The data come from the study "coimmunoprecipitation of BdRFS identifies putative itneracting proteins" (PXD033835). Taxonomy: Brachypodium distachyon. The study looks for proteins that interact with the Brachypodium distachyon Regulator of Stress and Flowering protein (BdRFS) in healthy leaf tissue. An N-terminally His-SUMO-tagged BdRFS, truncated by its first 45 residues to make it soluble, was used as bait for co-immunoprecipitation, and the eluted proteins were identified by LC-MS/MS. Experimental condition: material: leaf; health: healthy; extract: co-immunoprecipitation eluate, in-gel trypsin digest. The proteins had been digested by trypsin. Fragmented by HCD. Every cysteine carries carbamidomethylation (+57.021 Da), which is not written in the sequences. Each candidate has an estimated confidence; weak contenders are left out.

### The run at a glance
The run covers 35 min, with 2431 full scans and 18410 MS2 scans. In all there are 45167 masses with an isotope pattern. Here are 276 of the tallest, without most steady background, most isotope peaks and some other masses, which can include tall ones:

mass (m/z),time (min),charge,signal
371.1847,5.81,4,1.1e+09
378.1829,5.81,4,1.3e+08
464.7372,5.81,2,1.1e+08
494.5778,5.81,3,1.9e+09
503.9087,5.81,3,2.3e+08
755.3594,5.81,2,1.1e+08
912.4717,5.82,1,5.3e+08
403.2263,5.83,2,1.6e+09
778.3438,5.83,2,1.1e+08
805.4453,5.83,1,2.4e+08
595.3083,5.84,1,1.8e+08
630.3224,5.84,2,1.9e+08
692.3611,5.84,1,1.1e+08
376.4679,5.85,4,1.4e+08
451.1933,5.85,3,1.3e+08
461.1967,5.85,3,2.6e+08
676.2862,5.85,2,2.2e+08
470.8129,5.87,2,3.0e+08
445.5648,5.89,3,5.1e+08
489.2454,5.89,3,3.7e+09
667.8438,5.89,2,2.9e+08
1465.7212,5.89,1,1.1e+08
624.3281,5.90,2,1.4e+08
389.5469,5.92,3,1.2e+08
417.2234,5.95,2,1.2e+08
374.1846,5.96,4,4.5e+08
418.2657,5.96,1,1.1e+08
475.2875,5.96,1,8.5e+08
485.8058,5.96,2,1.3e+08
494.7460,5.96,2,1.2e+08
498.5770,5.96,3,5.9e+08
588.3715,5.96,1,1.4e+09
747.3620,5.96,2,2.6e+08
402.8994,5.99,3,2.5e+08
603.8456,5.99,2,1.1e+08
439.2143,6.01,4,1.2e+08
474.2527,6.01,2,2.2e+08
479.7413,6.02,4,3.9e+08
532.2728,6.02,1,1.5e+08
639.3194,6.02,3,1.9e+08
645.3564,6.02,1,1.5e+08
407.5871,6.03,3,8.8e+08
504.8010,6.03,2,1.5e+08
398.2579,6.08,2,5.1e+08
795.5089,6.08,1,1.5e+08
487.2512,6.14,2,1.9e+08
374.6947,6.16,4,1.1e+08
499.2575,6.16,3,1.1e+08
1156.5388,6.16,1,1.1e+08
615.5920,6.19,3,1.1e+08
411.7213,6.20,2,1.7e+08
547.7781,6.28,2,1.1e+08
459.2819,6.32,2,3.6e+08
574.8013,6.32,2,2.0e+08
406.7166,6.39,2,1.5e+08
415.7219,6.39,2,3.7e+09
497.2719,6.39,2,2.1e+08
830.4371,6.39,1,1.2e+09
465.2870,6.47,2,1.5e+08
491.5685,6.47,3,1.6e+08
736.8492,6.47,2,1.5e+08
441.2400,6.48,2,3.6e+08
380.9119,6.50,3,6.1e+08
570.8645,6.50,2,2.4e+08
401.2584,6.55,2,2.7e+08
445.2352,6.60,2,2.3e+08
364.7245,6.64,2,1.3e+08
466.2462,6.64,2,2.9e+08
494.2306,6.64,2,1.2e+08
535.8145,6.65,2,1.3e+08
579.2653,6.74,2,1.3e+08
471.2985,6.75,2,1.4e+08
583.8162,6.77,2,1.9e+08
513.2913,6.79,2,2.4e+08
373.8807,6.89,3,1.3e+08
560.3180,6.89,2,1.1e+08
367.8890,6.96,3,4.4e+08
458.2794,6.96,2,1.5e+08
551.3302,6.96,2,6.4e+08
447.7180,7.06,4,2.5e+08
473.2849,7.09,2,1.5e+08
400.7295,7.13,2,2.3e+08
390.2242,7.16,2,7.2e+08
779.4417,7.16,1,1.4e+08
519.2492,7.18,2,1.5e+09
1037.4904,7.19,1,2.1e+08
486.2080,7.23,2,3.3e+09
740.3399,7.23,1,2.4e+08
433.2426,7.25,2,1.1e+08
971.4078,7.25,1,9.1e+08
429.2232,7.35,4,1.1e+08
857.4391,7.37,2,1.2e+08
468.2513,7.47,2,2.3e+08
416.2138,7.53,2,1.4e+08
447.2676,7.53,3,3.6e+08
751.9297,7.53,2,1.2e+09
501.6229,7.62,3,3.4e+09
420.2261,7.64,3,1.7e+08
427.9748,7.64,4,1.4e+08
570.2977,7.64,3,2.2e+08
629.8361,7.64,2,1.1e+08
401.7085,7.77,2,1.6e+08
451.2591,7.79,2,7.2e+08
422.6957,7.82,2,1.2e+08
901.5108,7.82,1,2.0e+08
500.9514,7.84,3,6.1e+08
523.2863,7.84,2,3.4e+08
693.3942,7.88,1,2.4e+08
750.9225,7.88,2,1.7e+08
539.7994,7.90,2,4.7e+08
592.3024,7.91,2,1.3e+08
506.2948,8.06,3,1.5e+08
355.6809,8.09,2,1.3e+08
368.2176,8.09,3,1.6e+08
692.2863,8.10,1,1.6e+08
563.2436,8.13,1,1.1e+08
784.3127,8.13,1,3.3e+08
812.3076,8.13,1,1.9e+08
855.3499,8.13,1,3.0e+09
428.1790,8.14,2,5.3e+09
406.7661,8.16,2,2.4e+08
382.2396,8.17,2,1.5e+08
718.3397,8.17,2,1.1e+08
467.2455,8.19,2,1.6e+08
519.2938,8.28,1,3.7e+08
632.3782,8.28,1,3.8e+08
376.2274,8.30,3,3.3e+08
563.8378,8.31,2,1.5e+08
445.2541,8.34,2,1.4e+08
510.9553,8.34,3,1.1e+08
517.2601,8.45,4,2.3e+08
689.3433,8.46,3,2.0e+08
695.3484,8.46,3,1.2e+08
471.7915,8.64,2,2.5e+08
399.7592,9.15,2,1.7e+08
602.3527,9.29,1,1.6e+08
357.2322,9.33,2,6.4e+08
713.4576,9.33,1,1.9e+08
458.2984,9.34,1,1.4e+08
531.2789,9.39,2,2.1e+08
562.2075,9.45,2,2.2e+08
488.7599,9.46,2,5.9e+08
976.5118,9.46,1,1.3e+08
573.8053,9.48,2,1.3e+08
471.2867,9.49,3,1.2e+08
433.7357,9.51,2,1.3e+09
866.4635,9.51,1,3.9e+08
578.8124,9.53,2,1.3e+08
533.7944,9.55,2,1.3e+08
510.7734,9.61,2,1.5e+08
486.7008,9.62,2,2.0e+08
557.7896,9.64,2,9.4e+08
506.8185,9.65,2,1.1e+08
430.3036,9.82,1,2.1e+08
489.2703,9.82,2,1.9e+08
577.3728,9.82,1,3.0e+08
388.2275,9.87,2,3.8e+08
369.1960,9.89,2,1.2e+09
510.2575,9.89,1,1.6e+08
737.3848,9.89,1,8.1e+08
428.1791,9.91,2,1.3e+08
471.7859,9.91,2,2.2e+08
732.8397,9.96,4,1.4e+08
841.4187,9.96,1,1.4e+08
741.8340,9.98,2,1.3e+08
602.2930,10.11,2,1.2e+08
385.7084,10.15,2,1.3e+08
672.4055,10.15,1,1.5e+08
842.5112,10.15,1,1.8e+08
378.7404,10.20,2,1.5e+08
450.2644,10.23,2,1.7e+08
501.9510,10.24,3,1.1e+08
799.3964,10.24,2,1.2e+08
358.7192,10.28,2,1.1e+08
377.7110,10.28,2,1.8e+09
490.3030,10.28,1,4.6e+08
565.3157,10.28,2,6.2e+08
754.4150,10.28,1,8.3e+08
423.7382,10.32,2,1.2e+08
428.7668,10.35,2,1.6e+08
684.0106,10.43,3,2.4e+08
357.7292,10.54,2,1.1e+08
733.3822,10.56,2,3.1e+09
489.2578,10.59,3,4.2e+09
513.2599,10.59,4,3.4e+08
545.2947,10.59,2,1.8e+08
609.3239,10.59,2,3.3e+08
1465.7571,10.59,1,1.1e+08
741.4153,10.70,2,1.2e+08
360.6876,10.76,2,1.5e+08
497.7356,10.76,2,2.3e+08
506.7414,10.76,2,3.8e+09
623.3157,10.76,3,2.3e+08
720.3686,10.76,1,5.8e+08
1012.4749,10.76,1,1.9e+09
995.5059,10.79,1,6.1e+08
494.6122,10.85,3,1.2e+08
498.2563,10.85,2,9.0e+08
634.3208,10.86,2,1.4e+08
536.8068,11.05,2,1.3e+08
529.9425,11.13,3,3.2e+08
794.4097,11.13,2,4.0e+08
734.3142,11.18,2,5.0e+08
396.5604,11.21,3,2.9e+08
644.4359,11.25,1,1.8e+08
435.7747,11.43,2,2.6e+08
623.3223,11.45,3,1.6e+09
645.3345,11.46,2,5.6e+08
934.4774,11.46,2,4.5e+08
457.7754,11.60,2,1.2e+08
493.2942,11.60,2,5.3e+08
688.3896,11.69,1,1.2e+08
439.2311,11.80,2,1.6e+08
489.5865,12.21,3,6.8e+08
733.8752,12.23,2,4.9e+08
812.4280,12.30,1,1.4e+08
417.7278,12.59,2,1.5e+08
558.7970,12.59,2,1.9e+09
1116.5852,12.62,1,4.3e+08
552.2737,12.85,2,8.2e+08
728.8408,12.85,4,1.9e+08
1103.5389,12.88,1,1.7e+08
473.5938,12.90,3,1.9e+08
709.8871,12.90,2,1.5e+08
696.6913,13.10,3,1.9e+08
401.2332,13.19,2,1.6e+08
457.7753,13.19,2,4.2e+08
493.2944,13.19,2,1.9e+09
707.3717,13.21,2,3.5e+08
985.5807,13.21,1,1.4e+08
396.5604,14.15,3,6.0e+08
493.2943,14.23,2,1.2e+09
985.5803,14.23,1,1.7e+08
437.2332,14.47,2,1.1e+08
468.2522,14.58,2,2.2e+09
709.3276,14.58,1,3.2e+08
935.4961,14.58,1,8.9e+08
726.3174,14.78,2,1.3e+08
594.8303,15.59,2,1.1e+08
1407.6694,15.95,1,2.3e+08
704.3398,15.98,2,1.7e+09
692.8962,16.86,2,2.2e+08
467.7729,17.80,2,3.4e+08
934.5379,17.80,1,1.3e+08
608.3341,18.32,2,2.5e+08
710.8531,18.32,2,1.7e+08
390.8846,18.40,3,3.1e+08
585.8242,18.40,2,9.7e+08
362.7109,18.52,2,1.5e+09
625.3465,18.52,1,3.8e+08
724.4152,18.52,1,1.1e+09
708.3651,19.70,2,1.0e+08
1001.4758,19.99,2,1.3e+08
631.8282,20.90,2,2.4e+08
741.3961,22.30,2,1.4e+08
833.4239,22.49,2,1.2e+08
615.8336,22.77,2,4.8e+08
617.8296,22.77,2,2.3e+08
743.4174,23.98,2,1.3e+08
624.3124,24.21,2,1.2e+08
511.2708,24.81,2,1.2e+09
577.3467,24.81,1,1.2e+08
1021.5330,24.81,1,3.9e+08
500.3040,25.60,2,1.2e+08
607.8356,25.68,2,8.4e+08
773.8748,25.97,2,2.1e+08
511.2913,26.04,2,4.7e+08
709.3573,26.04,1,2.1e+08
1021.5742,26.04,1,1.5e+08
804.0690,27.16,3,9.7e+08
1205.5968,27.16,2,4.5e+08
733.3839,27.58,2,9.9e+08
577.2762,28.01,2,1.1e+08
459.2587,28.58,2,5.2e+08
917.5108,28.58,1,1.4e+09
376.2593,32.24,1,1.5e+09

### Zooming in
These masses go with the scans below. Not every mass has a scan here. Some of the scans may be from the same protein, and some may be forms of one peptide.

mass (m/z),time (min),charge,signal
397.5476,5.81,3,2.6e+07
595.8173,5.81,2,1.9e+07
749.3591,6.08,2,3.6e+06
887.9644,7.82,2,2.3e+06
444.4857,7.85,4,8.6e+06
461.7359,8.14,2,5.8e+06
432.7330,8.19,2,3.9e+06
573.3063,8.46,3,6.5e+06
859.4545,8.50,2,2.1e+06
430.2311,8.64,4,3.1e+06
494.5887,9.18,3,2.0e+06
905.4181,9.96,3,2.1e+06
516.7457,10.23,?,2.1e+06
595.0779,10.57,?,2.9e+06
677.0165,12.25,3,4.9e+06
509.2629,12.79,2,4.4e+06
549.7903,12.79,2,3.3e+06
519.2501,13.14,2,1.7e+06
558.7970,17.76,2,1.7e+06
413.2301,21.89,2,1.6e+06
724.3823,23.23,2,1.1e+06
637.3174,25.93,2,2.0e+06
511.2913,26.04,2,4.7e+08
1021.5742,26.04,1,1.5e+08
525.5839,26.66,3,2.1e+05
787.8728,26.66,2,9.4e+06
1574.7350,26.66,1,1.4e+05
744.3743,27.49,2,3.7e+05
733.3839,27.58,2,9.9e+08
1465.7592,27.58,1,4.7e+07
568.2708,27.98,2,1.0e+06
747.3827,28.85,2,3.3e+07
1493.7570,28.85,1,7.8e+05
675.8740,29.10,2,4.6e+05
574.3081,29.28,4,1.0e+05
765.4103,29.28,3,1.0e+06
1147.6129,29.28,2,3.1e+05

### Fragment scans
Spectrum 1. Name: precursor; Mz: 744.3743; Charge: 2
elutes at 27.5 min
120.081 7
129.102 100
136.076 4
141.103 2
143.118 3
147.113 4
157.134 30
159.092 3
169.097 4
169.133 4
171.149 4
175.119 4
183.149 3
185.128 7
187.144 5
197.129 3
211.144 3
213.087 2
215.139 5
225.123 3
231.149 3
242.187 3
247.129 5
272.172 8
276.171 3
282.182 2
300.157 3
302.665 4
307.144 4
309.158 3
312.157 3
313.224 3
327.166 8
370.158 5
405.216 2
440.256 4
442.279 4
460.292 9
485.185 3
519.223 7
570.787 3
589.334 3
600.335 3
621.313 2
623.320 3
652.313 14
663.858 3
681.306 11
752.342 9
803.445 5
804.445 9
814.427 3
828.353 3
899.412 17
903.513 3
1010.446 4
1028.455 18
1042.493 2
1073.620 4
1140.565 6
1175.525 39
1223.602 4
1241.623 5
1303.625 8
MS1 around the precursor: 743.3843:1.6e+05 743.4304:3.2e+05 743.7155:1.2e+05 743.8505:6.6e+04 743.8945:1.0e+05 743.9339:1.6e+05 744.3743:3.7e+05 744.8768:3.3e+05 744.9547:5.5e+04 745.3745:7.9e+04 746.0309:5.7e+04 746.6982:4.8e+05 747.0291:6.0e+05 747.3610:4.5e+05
Hits:
  AIKFEFAPVDTID with a sodium ion in place of a proton (+21.982 Da); the site is not settled 0.90
Source protein: Ribulose bisphosphate carboxylase large chain (rbcL, B3TN59)
Interpreted peaks: [(120.081, "imm(F)"), (141.103, "int(AP-CO)"), (157.134, "a2"), (169.097, "int(AP)"), (169.133, "int(PV-CO)"), (185.128, "b2"), (187.144, "int(TI-CO)"), (197.129, "int(PV)"), (215.139, "int(TI)"), (242.187, "int(IK)"), (247.129, "y2"), (276.171, "int(KF)"), (313.224, "b3"), (405.216, "int(KFE)"), (442.279, "b4-H2O"), (460.292, "b4"), (485.185, "y4"), (570.787, "b10++"), (589.334, "b5"), (621.313, "b11++"), (652.313, "y11++"), (681.306, "y6"), (752.342, "y7"), (899.412, "y8"), (1010.446, "y9-H2O"), (1028.455, "y9"), (1140.565, "b10"), (1175.525, "y10"), (1223.602, "b11-H2O"), (1241.623, "b11"), (1303.625, "y11")]

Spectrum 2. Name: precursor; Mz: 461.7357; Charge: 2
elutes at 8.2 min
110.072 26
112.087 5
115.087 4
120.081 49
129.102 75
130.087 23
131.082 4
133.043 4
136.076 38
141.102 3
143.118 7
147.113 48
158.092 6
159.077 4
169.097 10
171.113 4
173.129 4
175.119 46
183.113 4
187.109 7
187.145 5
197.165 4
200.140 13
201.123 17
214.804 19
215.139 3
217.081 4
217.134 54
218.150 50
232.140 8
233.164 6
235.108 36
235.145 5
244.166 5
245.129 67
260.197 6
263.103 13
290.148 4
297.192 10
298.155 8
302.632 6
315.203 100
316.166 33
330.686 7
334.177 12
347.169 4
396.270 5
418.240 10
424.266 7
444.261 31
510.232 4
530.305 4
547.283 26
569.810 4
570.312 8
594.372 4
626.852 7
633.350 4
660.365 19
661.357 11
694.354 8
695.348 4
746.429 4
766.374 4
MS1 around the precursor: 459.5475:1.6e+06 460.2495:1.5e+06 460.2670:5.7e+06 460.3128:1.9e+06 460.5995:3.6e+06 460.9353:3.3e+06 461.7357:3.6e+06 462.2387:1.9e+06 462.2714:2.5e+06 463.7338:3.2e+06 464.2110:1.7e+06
Hits:
  DFIEKDR 0.98
Source protein: Ribulose bisphosphate carboxylase large chain (rbcL, B3TN59)
Interpreted peaks: [(112.087, "imm(R-NH3)"), (120.081, "imm(F)"), (158.092, "y1-NH3"), (175.119, "y1"), (235.108, "a2"), (263.103, "b2"), (290.148, "y2"), (330.686, "y5++"), (418.240, "y3"), (547.283, "y4"), (660.365, "y5")]

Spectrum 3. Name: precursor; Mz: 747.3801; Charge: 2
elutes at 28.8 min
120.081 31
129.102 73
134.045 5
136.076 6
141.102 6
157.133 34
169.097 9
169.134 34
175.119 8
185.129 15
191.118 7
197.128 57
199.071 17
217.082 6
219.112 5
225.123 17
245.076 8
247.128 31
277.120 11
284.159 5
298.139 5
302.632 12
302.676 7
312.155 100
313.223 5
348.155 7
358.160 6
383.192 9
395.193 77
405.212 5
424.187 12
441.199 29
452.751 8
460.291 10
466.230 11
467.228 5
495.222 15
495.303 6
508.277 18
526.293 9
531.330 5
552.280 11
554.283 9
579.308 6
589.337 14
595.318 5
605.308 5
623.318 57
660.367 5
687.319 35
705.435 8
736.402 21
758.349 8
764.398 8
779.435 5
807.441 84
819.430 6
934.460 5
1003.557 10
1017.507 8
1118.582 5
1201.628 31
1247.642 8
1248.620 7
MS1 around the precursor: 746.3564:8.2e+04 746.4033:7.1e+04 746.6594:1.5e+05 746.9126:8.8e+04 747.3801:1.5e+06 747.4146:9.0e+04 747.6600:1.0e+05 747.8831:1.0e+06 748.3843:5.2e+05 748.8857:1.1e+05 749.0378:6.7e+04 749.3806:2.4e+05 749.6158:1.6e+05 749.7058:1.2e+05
Relative to scan 1, the neutral mass is about 6.01 Da heavier. Shared peaks include scan 1's b2, b3, b4, b5 and y2. Moved by the same mass: that scan's b11 to 1247.642, y6 to 687.319, y7 to 758.349.
Hits:
  AIKFEFAPVDT[Formyl]ID 0.90
Source protein: Ribulose bisphosphate carboxylase large chain (rbcL, B3TN59)
Interpreted peaks: [(120.081, "imm(F)"), (134.045, "y1"), (157.133, "a2"), (185.129, "b2"), (247.128, "y2"), (312.155, "int(PVD)"), (313.223, "b3"), (348.155, "int(EFA)"), (358.160, "y3-H2O"), (383.192, "int(APVD)"), (405.212, "int(KFE)"), (424.187, "int(FEF)"), (441.199, "int(PVDT[Formyl])"), (452.751, "b8++"), (460.291, "b4"), (495.222, "int(FEFA)"), (552.280, "int(KFEF)"), (554.283, "int(PVDT[Formyl]I)"), (589.337, "b5"), (687.319, "y6"), (736.402, "b6"), (758.349, "y7"), (807.441, "b7"), (1003.557, "b9"), (1118.582, "b10"), (1247.642, "b11")]

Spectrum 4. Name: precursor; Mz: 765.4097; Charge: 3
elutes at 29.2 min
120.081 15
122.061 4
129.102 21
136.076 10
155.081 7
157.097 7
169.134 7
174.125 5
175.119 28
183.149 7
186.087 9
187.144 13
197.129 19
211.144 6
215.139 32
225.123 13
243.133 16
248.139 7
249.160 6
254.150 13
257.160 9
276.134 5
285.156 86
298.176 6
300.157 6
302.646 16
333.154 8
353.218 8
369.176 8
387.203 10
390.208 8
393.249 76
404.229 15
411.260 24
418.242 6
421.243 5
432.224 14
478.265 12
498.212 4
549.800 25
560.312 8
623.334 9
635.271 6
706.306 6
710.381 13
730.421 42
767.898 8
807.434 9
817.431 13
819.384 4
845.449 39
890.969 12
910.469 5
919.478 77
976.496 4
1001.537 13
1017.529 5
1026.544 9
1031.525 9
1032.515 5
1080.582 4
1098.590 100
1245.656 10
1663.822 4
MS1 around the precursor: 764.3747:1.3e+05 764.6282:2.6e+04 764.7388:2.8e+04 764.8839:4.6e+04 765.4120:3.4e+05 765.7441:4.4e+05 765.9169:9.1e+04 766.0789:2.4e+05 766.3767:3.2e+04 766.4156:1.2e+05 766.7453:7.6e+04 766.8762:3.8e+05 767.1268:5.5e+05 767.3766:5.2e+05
Hits:
  EITLGFVDLLRDDFIEKDR 0.99
Source protein: Ribulose bisphosphate carboxylase large chain (rbcL, B3TN59)
Interpreted peaks: [(120.081, "imm(F)"), (175.119, "y1"), (215.139, "a2"), (225.123, "b2-H2O"), (243.133, "b2"), (418.242, "y3"), (710.381, "y11++"), (767.898, "y12++"), (807.434, "y6"), (817.431, "y13++"), (890.969, "y14++"), (910.469, "y15-H2O++"), (919.478, "y15++"), (1017.529, "y17-H2O++"), (1026.544, "y17++")]

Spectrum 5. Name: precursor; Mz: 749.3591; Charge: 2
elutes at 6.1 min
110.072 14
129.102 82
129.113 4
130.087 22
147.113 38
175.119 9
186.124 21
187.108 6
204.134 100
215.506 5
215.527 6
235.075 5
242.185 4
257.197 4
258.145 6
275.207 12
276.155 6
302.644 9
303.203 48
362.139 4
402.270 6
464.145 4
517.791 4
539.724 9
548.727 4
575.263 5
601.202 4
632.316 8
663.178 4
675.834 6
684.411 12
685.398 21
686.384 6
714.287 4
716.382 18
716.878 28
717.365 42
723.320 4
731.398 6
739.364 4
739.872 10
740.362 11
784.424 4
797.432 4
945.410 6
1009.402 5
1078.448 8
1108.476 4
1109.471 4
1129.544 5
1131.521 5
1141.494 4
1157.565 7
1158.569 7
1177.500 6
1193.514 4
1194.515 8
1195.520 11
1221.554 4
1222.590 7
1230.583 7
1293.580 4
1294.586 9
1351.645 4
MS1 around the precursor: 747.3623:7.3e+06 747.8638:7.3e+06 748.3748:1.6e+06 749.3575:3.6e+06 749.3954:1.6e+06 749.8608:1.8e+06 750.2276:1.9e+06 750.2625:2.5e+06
Hits: unidentified

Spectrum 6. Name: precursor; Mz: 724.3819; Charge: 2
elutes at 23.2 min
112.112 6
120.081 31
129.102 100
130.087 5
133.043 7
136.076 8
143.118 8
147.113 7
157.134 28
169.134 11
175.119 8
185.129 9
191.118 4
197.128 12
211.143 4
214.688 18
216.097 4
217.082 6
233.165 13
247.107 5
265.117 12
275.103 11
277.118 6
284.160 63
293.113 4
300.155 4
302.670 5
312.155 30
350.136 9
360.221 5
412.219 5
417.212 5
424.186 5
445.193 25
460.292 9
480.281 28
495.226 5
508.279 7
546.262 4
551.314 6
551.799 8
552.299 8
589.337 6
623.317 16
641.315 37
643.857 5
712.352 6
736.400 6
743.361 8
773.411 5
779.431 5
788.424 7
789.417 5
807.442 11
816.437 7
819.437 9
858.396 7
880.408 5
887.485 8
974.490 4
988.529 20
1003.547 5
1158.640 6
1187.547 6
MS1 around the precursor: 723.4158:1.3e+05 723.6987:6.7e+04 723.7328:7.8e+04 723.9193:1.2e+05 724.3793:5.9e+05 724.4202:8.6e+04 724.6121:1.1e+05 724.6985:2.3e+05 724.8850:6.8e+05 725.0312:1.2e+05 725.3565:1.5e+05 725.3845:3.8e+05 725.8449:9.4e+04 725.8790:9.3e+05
Against scan 1, the neutral mass is about 39.98 Da lighter. The peaks in common include scan 1's b2, b4 and b5. Shifted by that mass: that scan's y4 to 445.193, y6 to 641.315, y7 to 712.352.
Hits:
  AIKFEFAPVDTID[Dehydrated] 0.50
  AIKFEFAPVDT[Dehydrated]ID 0.25
  AIKFEFAPVD[Dehydrated]TID 0.10
Source protein: Ribulose bisphosphate carboxylase large chain (rbcL, B3TN59)
Interpreted peaks for the first candidate: [(120.081, "imm(F)"), (157.134, "a2"), (185.129, "b2"), (312.155, "y3-H2O"), (424.186, "int(FEF)"), (445.193, "y4"), (460.292, "b4"), (495.226, "int(FEFA)"), (589.337, "b5"), (623.317, "y11-H2O++"), (641.315, "y6"), (712.352, "y7"), (736.400, "b6"), (807.442, "b7")]

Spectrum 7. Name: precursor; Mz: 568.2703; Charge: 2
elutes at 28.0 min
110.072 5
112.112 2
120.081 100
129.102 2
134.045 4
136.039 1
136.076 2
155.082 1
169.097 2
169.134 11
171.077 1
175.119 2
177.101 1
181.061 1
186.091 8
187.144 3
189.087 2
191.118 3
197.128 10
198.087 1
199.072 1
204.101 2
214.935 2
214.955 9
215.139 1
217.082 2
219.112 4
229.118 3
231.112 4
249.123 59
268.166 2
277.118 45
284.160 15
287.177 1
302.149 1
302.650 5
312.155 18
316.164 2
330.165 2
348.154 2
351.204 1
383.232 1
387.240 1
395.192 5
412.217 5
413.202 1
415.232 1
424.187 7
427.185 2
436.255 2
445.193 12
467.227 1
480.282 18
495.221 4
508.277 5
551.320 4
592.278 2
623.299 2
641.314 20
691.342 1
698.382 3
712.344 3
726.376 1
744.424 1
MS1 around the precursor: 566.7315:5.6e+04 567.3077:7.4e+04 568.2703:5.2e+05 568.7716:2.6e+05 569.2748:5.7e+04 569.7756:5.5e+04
Hits:
  FEFAPVDT[Dehydrated]ID 0.40
  FEFAPVDTID[Dehydrated] 0.35
  FEFAPVD[Dehydrated]TID 0.15
  anything else 0.10
Source protein: Ribulose bisphosphate carboxylase large chain (rbcL, B3TN59)
Interpreted peaks for the first candidate: [(120.081, "imm(F)"), (134.045, "y1"), (169.097, "int(AP)"), (169.134, "int(PV-CO)"), (171.077, "int(DT[Dehydrated]-CO)"), (181.061, "int(DT[Dehydrated]-H2O)"), (191.118, "int(FA-CO)"), (197.128, "int(PV)"), (199.072, "int(DT[Dehydrated])"), (219.112, "int(FA)"), (229.118, "y2-H2O"), (249.123, "a2"), (268.166, "int(APV)"), (277.118, "b2"), (312.155, "y3-H2O"), (316.164, "int(FAP)"), (330.165, "y3"), (348.154, "int(EFA)"), (395.192, "int(PVDT[Dehydrated])"), (415.232, "int(FAPV)"), (424.187, "b3"), (427.185, "y4-H2O"), (445.193, "y4"), (467.227, "a4"), (495.221, "b4"), (508.277, "int(PVDT[Dehydrated]I)"), (592.278, "b5"), (623.299, "y6-H2O"), (641.314, "y6"), (691.342, "b6"), (712.344, "y7")]

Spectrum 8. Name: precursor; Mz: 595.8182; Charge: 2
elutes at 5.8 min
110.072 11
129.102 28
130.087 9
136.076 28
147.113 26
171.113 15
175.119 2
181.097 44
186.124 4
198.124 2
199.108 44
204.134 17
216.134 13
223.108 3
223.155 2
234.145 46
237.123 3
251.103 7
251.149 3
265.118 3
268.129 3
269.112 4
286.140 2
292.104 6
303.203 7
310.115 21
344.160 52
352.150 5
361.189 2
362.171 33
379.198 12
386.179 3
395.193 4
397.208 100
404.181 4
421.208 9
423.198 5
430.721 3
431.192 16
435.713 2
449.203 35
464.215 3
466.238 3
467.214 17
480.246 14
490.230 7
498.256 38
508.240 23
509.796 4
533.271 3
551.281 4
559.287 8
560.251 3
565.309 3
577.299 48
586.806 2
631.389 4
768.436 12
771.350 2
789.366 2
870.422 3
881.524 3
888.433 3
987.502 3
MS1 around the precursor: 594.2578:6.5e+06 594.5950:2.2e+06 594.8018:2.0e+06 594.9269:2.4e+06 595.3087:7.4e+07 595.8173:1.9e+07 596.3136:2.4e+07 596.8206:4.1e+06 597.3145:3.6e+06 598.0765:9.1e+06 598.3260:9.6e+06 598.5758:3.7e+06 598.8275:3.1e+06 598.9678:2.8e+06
Hits:
  GDHIHAGTVVGK 0.99
Source protein: Ribulose bisphosphate carboxylase large chain (rbcL, B3TN59)
Interpreted peaks: [(110.072, "imm(H)"), (129.102, "y1-H2O"), (130.087, "y1-NH3"), (147.113, "y1"), (186.124, "y2-H2O"), (204.134, "y2"), (292.104, "b3-H2O"), (303.203, "y3"), (310.115, "b3"), (386.179, "b8-H2O++"), (423.198, "b4"), (435.713, "b9-H2O++"), (509.796, "y10++"), (768.436, "y8"), (771.350, "b8-H2O"), (789.366, "b8"), (870.422, "b9-H2O"), (881.524, "y9"), (888.433, "b9"), (987.502, "b10")]

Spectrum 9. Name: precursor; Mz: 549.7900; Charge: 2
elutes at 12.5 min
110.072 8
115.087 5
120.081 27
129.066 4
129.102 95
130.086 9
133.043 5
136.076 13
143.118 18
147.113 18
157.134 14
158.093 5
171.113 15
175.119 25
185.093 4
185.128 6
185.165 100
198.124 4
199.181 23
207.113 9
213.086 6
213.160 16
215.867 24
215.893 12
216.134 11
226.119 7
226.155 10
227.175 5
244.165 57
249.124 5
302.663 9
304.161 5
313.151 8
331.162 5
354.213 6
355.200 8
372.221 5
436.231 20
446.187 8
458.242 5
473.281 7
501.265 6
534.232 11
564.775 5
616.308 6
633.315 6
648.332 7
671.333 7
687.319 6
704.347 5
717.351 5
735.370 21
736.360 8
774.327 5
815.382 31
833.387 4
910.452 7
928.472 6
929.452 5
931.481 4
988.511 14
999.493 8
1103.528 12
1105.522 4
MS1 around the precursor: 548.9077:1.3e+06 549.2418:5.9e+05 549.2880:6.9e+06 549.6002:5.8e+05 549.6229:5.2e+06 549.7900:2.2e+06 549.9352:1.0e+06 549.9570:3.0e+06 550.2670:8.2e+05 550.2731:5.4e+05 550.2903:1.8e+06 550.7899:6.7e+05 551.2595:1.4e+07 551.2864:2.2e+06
Hits:
  VALE[Dehydrated]ACVQAR 0.85
  anything else 0.15
Source protein: Ribulose bisphosphate carboxylase large chain (rbcL, B3TN59)
Interpreted peaks: [(133.043, "imm(C(cam))"), (143.118, "a2"), (158.093, "y1-NH3"), (171.113, "b2"), (175.119, "y1"), (473.281, "y4"), (633.315, "y5"), (687.319, "y6-NH3"), (704.347, "y6"), (815.382, "y7"), (910.452, "y8-H2O"), (928.472, "y8"), (999.493, "y9")]

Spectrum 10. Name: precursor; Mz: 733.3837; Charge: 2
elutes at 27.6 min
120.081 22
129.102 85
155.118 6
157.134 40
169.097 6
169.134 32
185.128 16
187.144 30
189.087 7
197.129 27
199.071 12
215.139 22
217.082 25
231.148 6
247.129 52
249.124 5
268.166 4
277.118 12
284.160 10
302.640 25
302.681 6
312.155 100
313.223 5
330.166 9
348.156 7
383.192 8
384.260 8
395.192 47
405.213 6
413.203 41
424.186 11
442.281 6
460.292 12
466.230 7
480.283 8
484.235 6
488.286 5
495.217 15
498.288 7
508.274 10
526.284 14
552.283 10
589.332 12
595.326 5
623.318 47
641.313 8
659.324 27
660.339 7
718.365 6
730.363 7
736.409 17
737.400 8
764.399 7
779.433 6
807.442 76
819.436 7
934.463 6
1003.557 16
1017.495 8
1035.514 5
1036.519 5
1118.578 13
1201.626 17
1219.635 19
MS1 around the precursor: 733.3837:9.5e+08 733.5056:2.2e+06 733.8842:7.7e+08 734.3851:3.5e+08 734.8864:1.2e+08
Compared with scan 1, the neutral mass is about 21.98 Da lighter. Recurring here: that scan's b2, b3, b4, b5 and y2. Shifted by that mass, divided by the ion's charge: scan 1's b10 to 1118.578, b11 to 1219.635, y6 to 659.324, y7 to 730.363, y11++ to 641.313.
Hits:
  AIKFEFAPVDTID 0.99
Source protein: Ribulose bisphosphate carboxylase large chain (rbcL, B3TN59)
Interpreted peaks: [(120.081, "imm(F)"), (157.134, "a2"), (185.128, "b2"), (247.129, "y2"), (268.166, "int(APV)"), (312.155, "int(PVD)"), (313.223, "b3"), (330.166, "y3-H2O"), (348.156, "int(EFA)"), (383.192, "int(APVD)"), (405.213, "int(KFE)"), (413.203, "int(PVDT)"), (424.186, "int(FEF)"), (442.281, "b4-H2O"), (460.292, "b4"), (526.284, "int(PVDTI)"), (552.283, "int(KFEF)"), (589.332, "b5"), (641.313, "y11++"), (659.324, "y6"), (730.363, "y7"), (736.409, "b6"), (807.442, "b7"), (1003.557, "b9"), (1118.578, "b10"), (1201.626, "b11-H2O"), (1219.635, "b11")]

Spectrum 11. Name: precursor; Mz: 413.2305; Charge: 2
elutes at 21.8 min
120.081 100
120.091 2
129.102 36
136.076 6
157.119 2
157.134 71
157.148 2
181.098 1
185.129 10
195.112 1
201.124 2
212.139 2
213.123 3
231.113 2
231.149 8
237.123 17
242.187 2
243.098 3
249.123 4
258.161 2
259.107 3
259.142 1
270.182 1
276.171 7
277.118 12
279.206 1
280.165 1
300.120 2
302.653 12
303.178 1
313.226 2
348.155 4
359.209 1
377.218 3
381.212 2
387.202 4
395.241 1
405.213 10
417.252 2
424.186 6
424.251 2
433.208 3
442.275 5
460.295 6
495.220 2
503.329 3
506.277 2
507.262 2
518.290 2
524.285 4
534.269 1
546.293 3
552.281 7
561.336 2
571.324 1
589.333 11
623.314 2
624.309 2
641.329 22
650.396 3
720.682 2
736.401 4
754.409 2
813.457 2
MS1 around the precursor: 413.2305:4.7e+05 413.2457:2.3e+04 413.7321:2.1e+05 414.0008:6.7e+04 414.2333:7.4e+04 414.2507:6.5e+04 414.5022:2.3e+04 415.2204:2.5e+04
Compared with scan 10, this peptide measures about 640.31 Da lighter. Shared peaks include scan 10's b2, b3, b4, b5 and b6.
Hits:
  AIKFEFA 0.99
Source protein: Ribulose bisphosphate carboxylase large chain (rbcL, B3TN59)
Interpreted peaks: [(120.081, "imm(F)"), (157.134, "a2"), (185.129, "b2"), (237.123, "y2"), (242.187, "int(IK)"), (249.123, "int(FE-CO)"), (259.107, "int(FE-H2O)"), (276.171, "int(KF)"), (277.118, "int(FE)"), (313.226, "b3"), (348.155, "y3-H2O"), (387.202, "int(KFE-H2O)"), (405.213, "int(KFE)"), (424.186, "int(FEF)"), (442.275, "b4-H2O"), (460.295, "b4"), (495.220, "y4-H2O"), (552.281, "int(KFEF)"), (561.336, "a5"), (571.324, "b5-H2O"), (589.333, "b5"), (623.314, "y5-H2O"), (624.309, "y5-NH3"), (641.329, "y5"), (736.401, "b6"), (754.409, "y6")]

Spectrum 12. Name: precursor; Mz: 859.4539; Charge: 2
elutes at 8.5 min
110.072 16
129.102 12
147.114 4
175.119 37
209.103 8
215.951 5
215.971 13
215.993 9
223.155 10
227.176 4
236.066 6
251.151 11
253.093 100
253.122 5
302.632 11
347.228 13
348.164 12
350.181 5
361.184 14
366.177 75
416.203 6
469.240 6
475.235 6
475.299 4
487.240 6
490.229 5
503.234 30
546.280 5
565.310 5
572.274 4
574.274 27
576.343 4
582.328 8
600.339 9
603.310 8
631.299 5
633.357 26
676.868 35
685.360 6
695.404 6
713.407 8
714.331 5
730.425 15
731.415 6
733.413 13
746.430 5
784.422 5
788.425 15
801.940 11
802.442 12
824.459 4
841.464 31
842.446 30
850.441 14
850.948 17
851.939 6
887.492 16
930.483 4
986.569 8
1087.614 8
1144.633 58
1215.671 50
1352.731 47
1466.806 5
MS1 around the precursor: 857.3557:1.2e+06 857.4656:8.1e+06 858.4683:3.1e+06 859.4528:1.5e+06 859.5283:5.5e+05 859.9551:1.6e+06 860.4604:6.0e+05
Hits:
  DHIHAGTVVGKLEGER 0.99
Source protein: Ribulose bisphosphate carboxylase large chain (rbcL, B3TN59)
Interpreted peaks: [(110.072, "imm(H)"), (175.119, "y1"), (209.103, "int(HA)"), (223.155, "int(HI-CO)"), (251.151, "int(HI)"), (253.093, "b2"), (348.164, "b3-H2O"), (361.184, "y3"), (366.177, "b3"), (490.229, "y4"), (503.234, "b4"), (546.280, "a5"), (574.274, "b5"), (603.310, "y5"), (631.299, "b6"), (676.868, "y13++"), (714.331, "b7-H2O"), (733.413, "y14++"), (788.425, "y7"), (801.940, "y15++"), (802.442, "y15++ isotope"), (850.441, "precursor-H2O++"), (850.948, "precursor-NH3++"), (887.492, "y8"), (930.483, "b9"), (986.569, "y9"), (1087.614, "y10"), (1144.633, "y11"), (1215.671, "y12"), (1352.731, "y13")]

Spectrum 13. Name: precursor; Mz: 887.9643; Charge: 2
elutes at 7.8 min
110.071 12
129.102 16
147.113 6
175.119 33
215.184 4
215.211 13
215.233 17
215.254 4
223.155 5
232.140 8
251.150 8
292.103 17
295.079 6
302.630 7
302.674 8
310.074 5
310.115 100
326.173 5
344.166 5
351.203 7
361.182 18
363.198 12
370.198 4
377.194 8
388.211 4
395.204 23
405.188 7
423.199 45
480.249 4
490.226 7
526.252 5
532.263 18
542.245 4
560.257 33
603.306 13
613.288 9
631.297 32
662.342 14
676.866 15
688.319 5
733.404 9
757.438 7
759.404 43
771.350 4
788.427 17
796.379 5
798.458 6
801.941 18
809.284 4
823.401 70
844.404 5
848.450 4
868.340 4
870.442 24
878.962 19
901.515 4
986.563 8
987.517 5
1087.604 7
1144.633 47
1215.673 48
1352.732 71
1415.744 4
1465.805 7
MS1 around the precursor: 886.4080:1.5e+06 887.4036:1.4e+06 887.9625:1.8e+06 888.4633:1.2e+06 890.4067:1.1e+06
Relative to scan 12, this peptide measures about 57.02 Da heavier. Recurring here: that scan's y9, y10, y11, y12, y13, y13++, y14++ and y15++. Shifted by that mass: that scan's b2 to 310.115 (b3 here), b3 to 423.199 (b4 here), b4 to 560.257 (b5 here), b5 to 631.297 (b6 here), b6 to 688.319 (b7 here).
Hits:
  GDHIHAGTVVGKLEGER 0.99
Source protein: Ribulose bisphosphate carboxylase large chain (rbcL, B3TN59)
Interpreted peaks: [(110.071, "imm(H)"), (175.119, "y1"), (223.155, "int(HI-CO)"), (251.150, "int(HI)"), (292.103, "b3-H2O"), (310.115, "b3"), (361.182, "y3"), (388.211, "int(HIH)"), (395.204, "a4"), (405.188, "b4-H2O"), (423.199, "b4"), (490.226, "y4"), (532.263, "a5"), (542.245, "b5-H2O"), (560.257, "b5"), (603.306, "y5"), (613.288, "b6-H2O"), (631.297, "b6"), (676.866, "y13++"), (688.319, "b7"), (733.404, "y14++"), (771.350, "b8-H2O"), (788.427, "y7"), (801.941, "y15++"), (878.962, "precursor-H2O++"), (986.563, "y9"), (987.517, "b10"), (1087.604, "y10"), (1144.633, "y11"), (1215.673, "y12"), (1352.732, "y13"), (1465.805, "y14")]

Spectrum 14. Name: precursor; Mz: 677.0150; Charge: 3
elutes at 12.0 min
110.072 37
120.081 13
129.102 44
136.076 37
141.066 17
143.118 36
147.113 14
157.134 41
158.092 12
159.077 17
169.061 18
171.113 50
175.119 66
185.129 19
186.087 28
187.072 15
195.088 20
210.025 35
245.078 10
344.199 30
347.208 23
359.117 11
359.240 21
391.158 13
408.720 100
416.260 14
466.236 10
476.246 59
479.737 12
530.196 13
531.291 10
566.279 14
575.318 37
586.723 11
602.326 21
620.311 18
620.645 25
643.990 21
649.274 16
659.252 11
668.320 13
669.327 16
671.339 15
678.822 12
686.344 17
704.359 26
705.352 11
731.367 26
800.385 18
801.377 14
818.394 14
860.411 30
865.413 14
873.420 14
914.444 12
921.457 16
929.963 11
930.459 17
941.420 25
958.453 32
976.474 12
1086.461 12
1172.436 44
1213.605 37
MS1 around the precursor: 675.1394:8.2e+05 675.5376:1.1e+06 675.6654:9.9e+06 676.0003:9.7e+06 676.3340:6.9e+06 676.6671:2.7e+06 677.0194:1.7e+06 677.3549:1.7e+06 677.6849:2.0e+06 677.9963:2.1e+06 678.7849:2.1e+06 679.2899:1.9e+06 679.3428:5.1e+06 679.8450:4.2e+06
Hits:
  VALEACVQARN[Deamidated]EGRDLAR 0.80
  anything else 0.20
Source protein: Ribulose bisphosphate carboxylase large chain (rbcL, B3TN59), if the peptide is right
Interpreted peaks: [(143.118, "a2"), (158.092, "y1-NH3"), (171.113, "b2"), (175.119, "y1"), (344.199, "y6++"), (359.240, "y3"), (408.720, "y7++"), (466.236, "y8++"), (620.311, "y16+++"), (620.645, "y16+++ isotope"), (643.990, "y17+++"), (671.339, "precursor-NH3+++"), (800.385, "y14-NH3++"), (873.420, "y15++"), (921.457, "y16-NH3++"), (929.963, "y16++"), (930.459, "y16++ isotope"), (1213.605, "b11")]

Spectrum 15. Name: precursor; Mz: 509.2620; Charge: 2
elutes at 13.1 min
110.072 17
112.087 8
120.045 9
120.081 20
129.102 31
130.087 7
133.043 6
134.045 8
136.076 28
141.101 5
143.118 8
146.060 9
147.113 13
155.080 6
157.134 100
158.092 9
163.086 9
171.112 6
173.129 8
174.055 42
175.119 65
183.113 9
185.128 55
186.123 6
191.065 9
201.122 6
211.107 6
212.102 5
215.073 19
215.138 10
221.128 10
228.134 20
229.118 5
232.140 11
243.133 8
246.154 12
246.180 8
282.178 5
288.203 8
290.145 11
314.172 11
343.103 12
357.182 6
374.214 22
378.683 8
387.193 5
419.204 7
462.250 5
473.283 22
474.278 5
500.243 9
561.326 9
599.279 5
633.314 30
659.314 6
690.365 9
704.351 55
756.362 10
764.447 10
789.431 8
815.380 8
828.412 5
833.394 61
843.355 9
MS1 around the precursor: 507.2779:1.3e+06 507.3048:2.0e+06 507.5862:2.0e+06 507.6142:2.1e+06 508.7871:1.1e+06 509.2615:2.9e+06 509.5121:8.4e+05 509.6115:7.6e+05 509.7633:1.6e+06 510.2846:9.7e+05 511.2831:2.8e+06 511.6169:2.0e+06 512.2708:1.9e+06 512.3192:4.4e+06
Against scan 9, the neutral mass is about 81.06 Da lighter. The two peak together, so the shorter may have broken off the longer in the ion source. Shared peaks include that scan's y1, y4, y5 and y6.
Hits:
  ALEACVQAR 0.99
Source protein: Ribulose bisphosphate carboxylase large chain (rbcL, B3TN59)
Interpreted peaks: [(112.087, "imm(R-NH3)"), (133.043, "imm(C(cam))"), (157.134, "a2"), (158.092, "y1-NH3"), (175.119, "y1"), (185.128, "b2"), (215.138, "int(LE-CO)"), (228.134, "int(VQ)"), (243.133, "int(LE)"), (246.154, "y2"), (314.172, "b3"), (374.214, "y3"), (473.283, "y4"), (633.314, "y5"), (704.351, "y6"), (815.380, "y7-H2O"), (833.394, "y7")]

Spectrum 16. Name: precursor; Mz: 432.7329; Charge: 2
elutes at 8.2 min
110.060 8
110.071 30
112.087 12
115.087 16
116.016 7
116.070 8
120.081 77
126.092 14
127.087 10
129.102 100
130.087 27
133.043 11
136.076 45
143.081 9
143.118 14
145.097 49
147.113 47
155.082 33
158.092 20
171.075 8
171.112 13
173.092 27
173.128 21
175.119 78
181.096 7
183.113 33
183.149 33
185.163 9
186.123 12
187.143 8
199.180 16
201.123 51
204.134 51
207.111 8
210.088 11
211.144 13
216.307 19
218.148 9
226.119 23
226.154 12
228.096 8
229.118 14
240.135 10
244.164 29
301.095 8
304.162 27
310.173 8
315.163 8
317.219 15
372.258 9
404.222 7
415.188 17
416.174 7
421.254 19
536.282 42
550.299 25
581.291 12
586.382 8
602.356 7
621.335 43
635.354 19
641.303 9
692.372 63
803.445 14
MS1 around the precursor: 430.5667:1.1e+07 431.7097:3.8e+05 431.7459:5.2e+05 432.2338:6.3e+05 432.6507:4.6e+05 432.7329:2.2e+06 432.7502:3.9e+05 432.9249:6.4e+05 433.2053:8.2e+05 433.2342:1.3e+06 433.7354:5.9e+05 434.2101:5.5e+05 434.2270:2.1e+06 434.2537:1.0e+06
Hits:
  ATAAEFVR 0.99
Source protein: Ketoreductase domain-containing protein (LOC100842415, A0A0Q3IAV1)
Interpreted peaks: [(112.087, "imm(R-NH3)"), (120.081, "imm(F)"), (145.097, "a2"), (155.082, "b2-H2O"), (158.092, "y1-NH3"), (173.092, "b2"), (175.119, "y1"), (226.119, "b3-H2O"), (315.163, "b4"), (421.254, "y3"), (550.299, "y4"), (621.335, "y5"), (692.372, "y6")]

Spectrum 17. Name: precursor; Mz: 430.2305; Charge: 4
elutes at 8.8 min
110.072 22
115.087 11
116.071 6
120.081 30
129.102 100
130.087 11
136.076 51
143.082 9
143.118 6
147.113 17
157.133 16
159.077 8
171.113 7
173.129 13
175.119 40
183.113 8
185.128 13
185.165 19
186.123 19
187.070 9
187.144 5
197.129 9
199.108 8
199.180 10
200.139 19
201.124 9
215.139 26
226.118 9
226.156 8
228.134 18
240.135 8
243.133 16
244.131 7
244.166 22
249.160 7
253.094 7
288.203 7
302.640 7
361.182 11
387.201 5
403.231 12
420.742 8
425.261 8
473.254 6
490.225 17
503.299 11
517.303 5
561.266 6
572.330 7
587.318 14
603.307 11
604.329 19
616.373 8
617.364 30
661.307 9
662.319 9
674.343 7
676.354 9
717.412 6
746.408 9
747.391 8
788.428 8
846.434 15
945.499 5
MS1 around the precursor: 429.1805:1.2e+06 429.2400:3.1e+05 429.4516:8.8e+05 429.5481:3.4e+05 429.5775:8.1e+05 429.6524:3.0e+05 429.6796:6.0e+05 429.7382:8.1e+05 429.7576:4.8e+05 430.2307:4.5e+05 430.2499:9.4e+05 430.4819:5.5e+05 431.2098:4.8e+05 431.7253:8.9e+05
Same neutral mass as scan 12, at another charge and at about the same time. Recurring here: that scan's b2, y1, y3, y4, y5 and y7.
Hits:
  DHIHAGTVVGKLEGER 0.90
Source protein: Ribulose bisphosphate carboxylase large chain (rbcL, B3TN59)
Interpreted peaks: [(110.072, "imm(H)"), (175.119, "y1"), (253.094, "b2"), (361.182, "y3"), (490.225, "y4"), (603.307, "y5"), (788.428, "y7")]

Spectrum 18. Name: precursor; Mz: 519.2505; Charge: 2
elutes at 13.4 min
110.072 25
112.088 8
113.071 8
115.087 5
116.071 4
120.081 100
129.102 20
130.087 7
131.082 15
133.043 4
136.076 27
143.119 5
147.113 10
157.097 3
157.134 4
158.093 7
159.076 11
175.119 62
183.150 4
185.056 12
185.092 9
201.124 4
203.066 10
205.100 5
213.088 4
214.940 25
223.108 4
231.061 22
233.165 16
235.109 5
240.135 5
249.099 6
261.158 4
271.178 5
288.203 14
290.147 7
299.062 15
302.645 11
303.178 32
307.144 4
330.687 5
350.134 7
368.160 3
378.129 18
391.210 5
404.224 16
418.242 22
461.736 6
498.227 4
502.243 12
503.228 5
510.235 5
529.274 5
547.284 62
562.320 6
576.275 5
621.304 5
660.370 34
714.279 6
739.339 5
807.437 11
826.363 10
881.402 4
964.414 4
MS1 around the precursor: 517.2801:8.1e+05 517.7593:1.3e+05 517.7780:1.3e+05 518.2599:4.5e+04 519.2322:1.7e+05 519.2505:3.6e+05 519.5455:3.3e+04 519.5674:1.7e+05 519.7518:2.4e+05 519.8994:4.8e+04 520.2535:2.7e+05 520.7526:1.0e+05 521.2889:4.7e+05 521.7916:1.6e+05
Relative to scan 2, the neutral mass is about 115.03 Da heavier. Shared peaks include scan 2's y1, y2, y3, y4, y5 and y5++. Moved by the same mass: scan 2's b2 to 378.129 (b3 here).
Hits:
  DDFIEKDR 0.99
Source protein: Ribulose bisphosphate carboxylase large chain (rbcL, B3TN59)
Interpreted peaks: [(112.088, "imm(R-NH3)"), (120.081, "imm(F)"), (158.093, "y1-NH3"), (175.119, "y1"), (203.066, "a2"), (231.061, "b2"), (233.165, "int(FI-CO)"), (261.158, "int(FI)"), (290.147, "y2"), (330.687, "y5++"), (350.134, "a3"), (378.129, "b3"), (404.224, "y6++"), (418.242, "y3"), (461.736, "y7++"), (529.274, "y4-H2O"), (547.284, "y4"), (660.370, "y5"), (807.437, "y6")]

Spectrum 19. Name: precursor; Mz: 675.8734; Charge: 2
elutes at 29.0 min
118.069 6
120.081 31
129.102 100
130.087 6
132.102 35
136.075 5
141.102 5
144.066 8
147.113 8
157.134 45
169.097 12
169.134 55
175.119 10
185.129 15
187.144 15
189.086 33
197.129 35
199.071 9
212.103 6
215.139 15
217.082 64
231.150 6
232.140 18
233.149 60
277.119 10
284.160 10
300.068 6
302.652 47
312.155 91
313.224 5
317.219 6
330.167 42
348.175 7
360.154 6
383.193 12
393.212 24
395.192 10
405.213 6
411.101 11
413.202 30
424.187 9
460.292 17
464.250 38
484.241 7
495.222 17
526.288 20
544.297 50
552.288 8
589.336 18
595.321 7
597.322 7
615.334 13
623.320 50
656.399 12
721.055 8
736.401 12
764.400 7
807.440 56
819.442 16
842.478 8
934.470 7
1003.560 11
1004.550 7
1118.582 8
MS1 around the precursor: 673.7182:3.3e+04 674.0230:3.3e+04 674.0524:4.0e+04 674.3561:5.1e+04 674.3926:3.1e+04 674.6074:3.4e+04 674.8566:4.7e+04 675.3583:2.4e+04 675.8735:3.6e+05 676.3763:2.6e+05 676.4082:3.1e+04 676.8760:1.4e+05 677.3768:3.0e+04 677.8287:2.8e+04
Relative to scan 10, the neutral mass is about 115.02 Da lighter. Recurring here: that scan's b2, b3, b4, b5, b6, b7, b9 and b10. Shifted by that mass: that scan's y6 to 544.297 (y5 here), y7 to 615.334 (y6 here).
Hits:
  AIKFEFAPVDTI 0.99
Source protein: Ribulose bisphosphate carboxylase large chain (rbcL, B3TN59)
Interpreted peaks: [(120.081, "imm(F)"), (132.102, "y1"), (157.134, "a2"), (185.129, "b2"), (215.139, "y2-H2O"), (233.149, "y2"), (312.155, "int(PVD)"), (313.224, "b3"), (330.167, "y3-H2O"), (348.175, "y3"), (383.193, "int(APVD)"), (405.213, "int(KFE)"), (413.202, "int(PVDT)"), (424.187, "int(FEF)"), (460.292, "b4"), (495.222, "int(FEFA)"), (526.288, "y5-H2O"), (544.297, "y5"), (589.336, "b5"), (597.322, "y6-H2O"), (615.334, "y6"), (736.401, "b6"), (807.440, "b7"), (1003.560, "b9"), (1118.582, "b10")]

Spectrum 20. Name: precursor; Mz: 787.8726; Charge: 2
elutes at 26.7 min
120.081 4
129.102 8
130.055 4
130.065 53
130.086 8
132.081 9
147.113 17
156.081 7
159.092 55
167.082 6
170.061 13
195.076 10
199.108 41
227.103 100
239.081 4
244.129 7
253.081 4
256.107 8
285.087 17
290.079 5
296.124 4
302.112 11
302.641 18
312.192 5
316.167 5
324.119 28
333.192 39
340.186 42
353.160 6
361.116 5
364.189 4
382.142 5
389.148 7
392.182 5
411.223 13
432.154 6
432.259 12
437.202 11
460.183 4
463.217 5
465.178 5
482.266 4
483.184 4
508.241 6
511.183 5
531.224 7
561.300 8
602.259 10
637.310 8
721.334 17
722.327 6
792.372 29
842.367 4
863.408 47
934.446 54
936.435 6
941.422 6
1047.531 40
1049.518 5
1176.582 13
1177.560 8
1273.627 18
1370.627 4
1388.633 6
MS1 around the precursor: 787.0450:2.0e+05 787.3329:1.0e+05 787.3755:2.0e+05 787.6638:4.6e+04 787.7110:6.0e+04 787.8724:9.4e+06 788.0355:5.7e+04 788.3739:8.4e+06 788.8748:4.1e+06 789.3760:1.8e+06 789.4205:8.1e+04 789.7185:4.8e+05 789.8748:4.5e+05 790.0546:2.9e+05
Hits:
  WS[Formyl]PELAAACEVWK 0.90
Source protein: Ribulose bisphosphate carboxylase large chain (rbcL, B3TN59)
Interpreted peaks: [(129.102, "y1-H2O"), (130.086, "y1-NH3"), (147.113, "y1"), (159.092, "imm(W)"), (199.108, "int(PE-CO)"), (227.103, "int(PE)"), (290.079, "int(CE)"), (302.112, "b2"), (316.167, "y2-NH3"), (333.192, "y2"), (340.186, "int(PEL)"), (361.116, "int(ACE)"), (389.148, "int(CEV)"), (411.223, "int(PELA)"), (432.154, "int(AACE)"), (432.259, "y3"), (460.183, "int(ACEV)"), (561.300, "y4"), (721.334, "y5"), (792.372, "y6"), (863.408, "y7"), (934.446, "y8"), (1047.531, "y9"), (1176.582, "y10"), (1273.627, "y11")]

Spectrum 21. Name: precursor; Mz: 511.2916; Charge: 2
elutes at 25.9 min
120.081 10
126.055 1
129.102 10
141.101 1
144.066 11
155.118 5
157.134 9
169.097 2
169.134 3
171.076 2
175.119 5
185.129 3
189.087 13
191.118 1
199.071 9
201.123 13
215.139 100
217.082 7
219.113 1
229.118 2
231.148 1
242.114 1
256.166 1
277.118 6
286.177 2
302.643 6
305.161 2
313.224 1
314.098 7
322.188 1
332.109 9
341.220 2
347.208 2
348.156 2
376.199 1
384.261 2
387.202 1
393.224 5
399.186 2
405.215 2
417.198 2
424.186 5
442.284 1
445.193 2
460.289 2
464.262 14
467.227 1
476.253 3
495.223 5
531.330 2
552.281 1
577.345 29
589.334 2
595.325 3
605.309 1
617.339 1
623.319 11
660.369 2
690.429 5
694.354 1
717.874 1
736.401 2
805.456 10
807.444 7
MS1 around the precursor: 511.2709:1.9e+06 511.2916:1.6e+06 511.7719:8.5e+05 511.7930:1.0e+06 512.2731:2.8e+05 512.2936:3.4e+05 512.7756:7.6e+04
Relative to scan 11, this peptide measures about 196.12 Da heavier. Shared peaks include that scan's b2, b3, b4, b5 and b6.
Hits:
  AIKFEFAPV 0.99
Source protein: Ribulose bisphosphate carboxylase large chain (rbcL, B3TN59)
Interpreted peaks: [(120.081, "imm(F)"), (157.134, "a2"), (185.129, "b2"), (215.139, "y2"), (286.177, "y3"), (313.224, "b3"), (348.156, "int(EFA)"), (387.202, "int(KFE-H2O)"), (405.215, "int(KFE)"), (424.186, "int(FEF)"), (442.284, "b4-H2O"), (460.289, "b4"), (495.223, "int(FEFA)"), (552.281, "int(KFEF)"), (589.334, "b5"), (736.401, "b6"), (807.444, "b7")]

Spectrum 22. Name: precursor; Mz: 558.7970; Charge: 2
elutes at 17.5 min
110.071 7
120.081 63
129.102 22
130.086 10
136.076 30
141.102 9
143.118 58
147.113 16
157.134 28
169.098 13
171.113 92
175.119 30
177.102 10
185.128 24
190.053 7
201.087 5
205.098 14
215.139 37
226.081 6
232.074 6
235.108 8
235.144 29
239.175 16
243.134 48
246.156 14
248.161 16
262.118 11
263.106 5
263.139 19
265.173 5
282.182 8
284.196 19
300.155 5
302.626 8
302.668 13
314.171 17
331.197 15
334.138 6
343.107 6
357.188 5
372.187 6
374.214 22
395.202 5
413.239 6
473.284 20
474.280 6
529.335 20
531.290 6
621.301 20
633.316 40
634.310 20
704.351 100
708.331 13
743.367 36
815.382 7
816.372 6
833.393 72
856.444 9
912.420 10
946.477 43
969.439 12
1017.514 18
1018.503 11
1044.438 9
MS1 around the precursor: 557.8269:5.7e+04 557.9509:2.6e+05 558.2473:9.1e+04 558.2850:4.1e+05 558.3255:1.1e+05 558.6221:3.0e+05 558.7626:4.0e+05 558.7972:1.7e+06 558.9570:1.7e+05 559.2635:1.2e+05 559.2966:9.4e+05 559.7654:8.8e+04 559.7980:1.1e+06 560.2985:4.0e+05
Relative to scan 9, the neutral mass is about 18.01 Da heavier. Recurring here: that scan's b2, y1, y4, y5 and y6. Shifted by that mass: that scan's y7 to 833.393, y8 to 946.477, y9 to 1017.514.
Hits:
  VALEACVQAR 0.99
Source protein: Ribulose bisphosphate carboxylase large chain (rbcL, B3TN59)
Interpreted peaks: [(143.118, "a2"), (157.134, "int(AL-CO)"), (171.113, "b2"), (175.119, "y1"), (185.128, "int(AL)"), (201.087, "int(EA)"), (215.139, "int(LE-CO)"), (232.074, "int(AC)"), (243.134, "int(LE)"), (246.156, "y2"), (284.196, "b3"), (314.171, "int(ALE)"), (357.188, "y3-NH3"), (374.214, "y3"), (413.239, "b4"), (473.284, "y4"), (633.316, "y5"), (704.351, "y6"), (815.382, "y7-H2O"), (816.372, "y7-NH3"), (833.393, "y7"), (946.477, "y8"), (1017.514, "y9")]

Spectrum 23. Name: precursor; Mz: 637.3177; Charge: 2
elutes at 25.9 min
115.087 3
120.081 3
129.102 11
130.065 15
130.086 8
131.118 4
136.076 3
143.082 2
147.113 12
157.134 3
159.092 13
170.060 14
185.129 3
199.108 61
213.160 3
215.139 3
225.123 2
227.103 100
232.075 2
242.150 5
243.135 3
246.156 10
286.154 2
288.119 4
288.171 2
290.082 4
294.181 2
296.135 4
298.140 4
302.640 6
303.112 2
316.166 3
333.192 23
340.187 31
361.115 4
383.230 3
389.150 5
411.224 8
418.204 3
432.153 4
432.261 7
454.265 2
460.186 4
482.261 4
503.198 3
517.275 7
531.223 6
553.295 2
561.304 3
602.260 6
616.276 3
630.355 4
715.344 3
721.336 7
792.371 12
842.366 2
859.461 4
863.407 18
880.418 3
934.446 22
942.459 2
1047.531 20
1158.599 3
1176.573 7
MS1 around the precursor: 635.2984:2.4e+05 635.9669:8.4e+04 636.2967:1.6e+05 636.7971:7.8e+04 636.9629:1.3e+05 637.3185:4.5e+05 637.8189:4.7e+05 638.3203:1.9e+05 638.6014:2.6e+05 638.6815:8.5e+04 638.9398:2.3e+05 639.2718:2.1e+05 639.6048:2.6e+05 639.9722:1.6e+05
Compared with scan 20, this peptide measures about 301.11 Da lighter. Shared peaks include that scan's y3, y4, y5, y6, y7, y8, y9 and y10.
Hits:
  PELAAACEVWK 0.99
Source protein: Ribulose bisphosphate carboxylase large chain (rbcL, B3TN59)
Interpreted peaks: [(115.087, "int(AA-CO)"), (129.102, "y1-H2O"), (130.086, "y1-NH3"), (143.082, "int(AA)"), (147.113, "y1"), (157.134, "int(LA-CO)"), (159.092, "imm(W)"), (185.129, "int(LA)"), (199.108, "a2"), (215.139, "int(EL-CO)"), (225.123, "int(EL-H2O)"), (227.103, "b2"), (232.075, "int(AC)"), (243.135, "int(EL)"), (286.154, "int(VW)"), (290.082, "int(CE)"), (303.112, "int(AAC)"), (316.166, "y2-NH3"), (333.192, "y2"), (340.187, "b3"), (361.115, "int(ACE)"), (383.230, "a4"), (389.150, "int(CEV)"), (411.224, "b4"), (432.153, "int(AACE)"), (432.261, "y3"), (454.265, "a5"), (460.186, "int(ACEV)"), (482.261, "b5"), (553.295, "b6"), (561.304, "y4"), (721.336, "y5"), (792.371, "y6"), (842.366, "b8"), (863.407, "y7"), (934.446, "y8"), (1047.531, "y9"), (1176.573, "y10")]

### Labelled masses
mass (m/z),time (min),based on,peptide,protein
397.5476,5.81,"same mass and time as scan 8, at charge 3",GDHIHAGTVVGK,rbcL
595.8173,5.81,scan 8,GDHIHAGTVVGK,rbcL
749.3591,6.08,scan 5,not assigned,-
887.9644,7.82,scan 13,GDHIHAGTVVGKLEGER,rbcL
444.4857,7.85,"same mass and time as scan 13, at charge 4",GDHIHAGTVVGKLEGER,rbcL
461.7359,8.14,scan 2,DFIEKDR,rbcL
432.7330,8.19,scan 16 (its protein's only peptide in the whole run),ATAAEFVR,Ketoreductase domain-containing protein (A0A0Q3IAV1) (rests on one peptide)
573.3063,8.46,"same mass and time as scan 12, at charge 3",DHIHAGTVVGKLEGER,rbcL
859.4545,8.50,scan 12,DHIHAGTVVGKLEGER,rbcL
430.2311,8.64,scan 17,DHIHAGTVVGKLEGER,rbcL
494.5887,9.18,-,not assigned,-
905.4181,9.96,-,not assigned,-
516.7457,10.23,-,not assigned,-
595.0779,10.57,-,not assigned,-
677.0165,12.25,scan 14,VALEACVQARN[Deamidated]EGRDLAR (uncertain),"rbcL, if the peptide is right"
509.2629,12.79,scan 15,ALEACVQAR,rbcL
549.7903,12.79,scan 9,VALE[Dehydrated]ACVQAR,rbcL
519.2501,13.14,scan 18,DDFIEKDR,rbcL
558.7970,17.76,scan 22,VALEACVQAR,rbcL
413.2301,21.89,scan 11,AIKFEFA,rbcL
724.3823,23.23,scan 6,AIKFEFAPVDTID[Dehydrated] (site uncertain),rbcL
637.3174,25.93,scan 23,PELAAACEVWK,rbcL
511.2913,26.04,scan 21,AIKFEFAPV,rbcL
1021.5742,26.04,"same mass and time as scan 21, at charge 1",AIKFEFAPV,rbcL
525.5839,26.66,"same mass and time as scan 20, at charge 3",WS[Formyl]PELAAACEVWK,rbcL
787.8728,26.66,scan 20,WS[Formyl]PELAAACEVWK,rbcL
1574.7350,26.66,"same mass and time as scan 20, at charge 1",WS[Formyl]PELAAACEVWK,rbcL
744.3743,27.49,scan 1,"AIKFEFAPVDTID, carrying a sodium ion in place of a proton (+21.982 Da) at an undetermined site",rbcL
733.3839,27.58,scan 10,AIKFEFAPVDTID,rbcL
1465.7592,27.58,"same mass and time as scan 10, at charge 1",AIKFEFAPVDTID,rbcL
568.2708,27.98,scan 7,FEFAPVDT[Dehydrated]ID (site uncertain),rbcL
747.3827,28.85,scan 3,AIKFEFAPVDT[Formyl]ID,rbcL
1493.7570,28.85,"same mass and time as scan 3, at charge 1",AIKFEFAPVDT[Formyl]ID,rbcL
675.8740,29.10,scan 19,AIKFEFAPVDTI,rbcL
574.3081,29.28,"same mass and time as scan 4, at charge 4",EITLGFVDLLRDDFIEKDR,rbcL
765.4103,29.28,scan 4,EITLGFVDLLRDDFIEKDR,rbcL
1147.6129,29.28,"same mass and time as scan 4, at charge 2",EITLGFVDLLRDDFIEKDR,rbcL

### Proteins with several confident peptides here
- Scans 1, 2, 3, 4, 6, 7, 8, 9, 10, 11, 12, 13, 15, 17, 18, 19, 20, 21, 22 and 23: 15 peptides of Ribulose bisphosphate carboxylase large chain (rbcL, B3TN59). These scans cover residues 323-358, 422-431 and 451-476 of its 476 residues. Scan 14 may belong here too.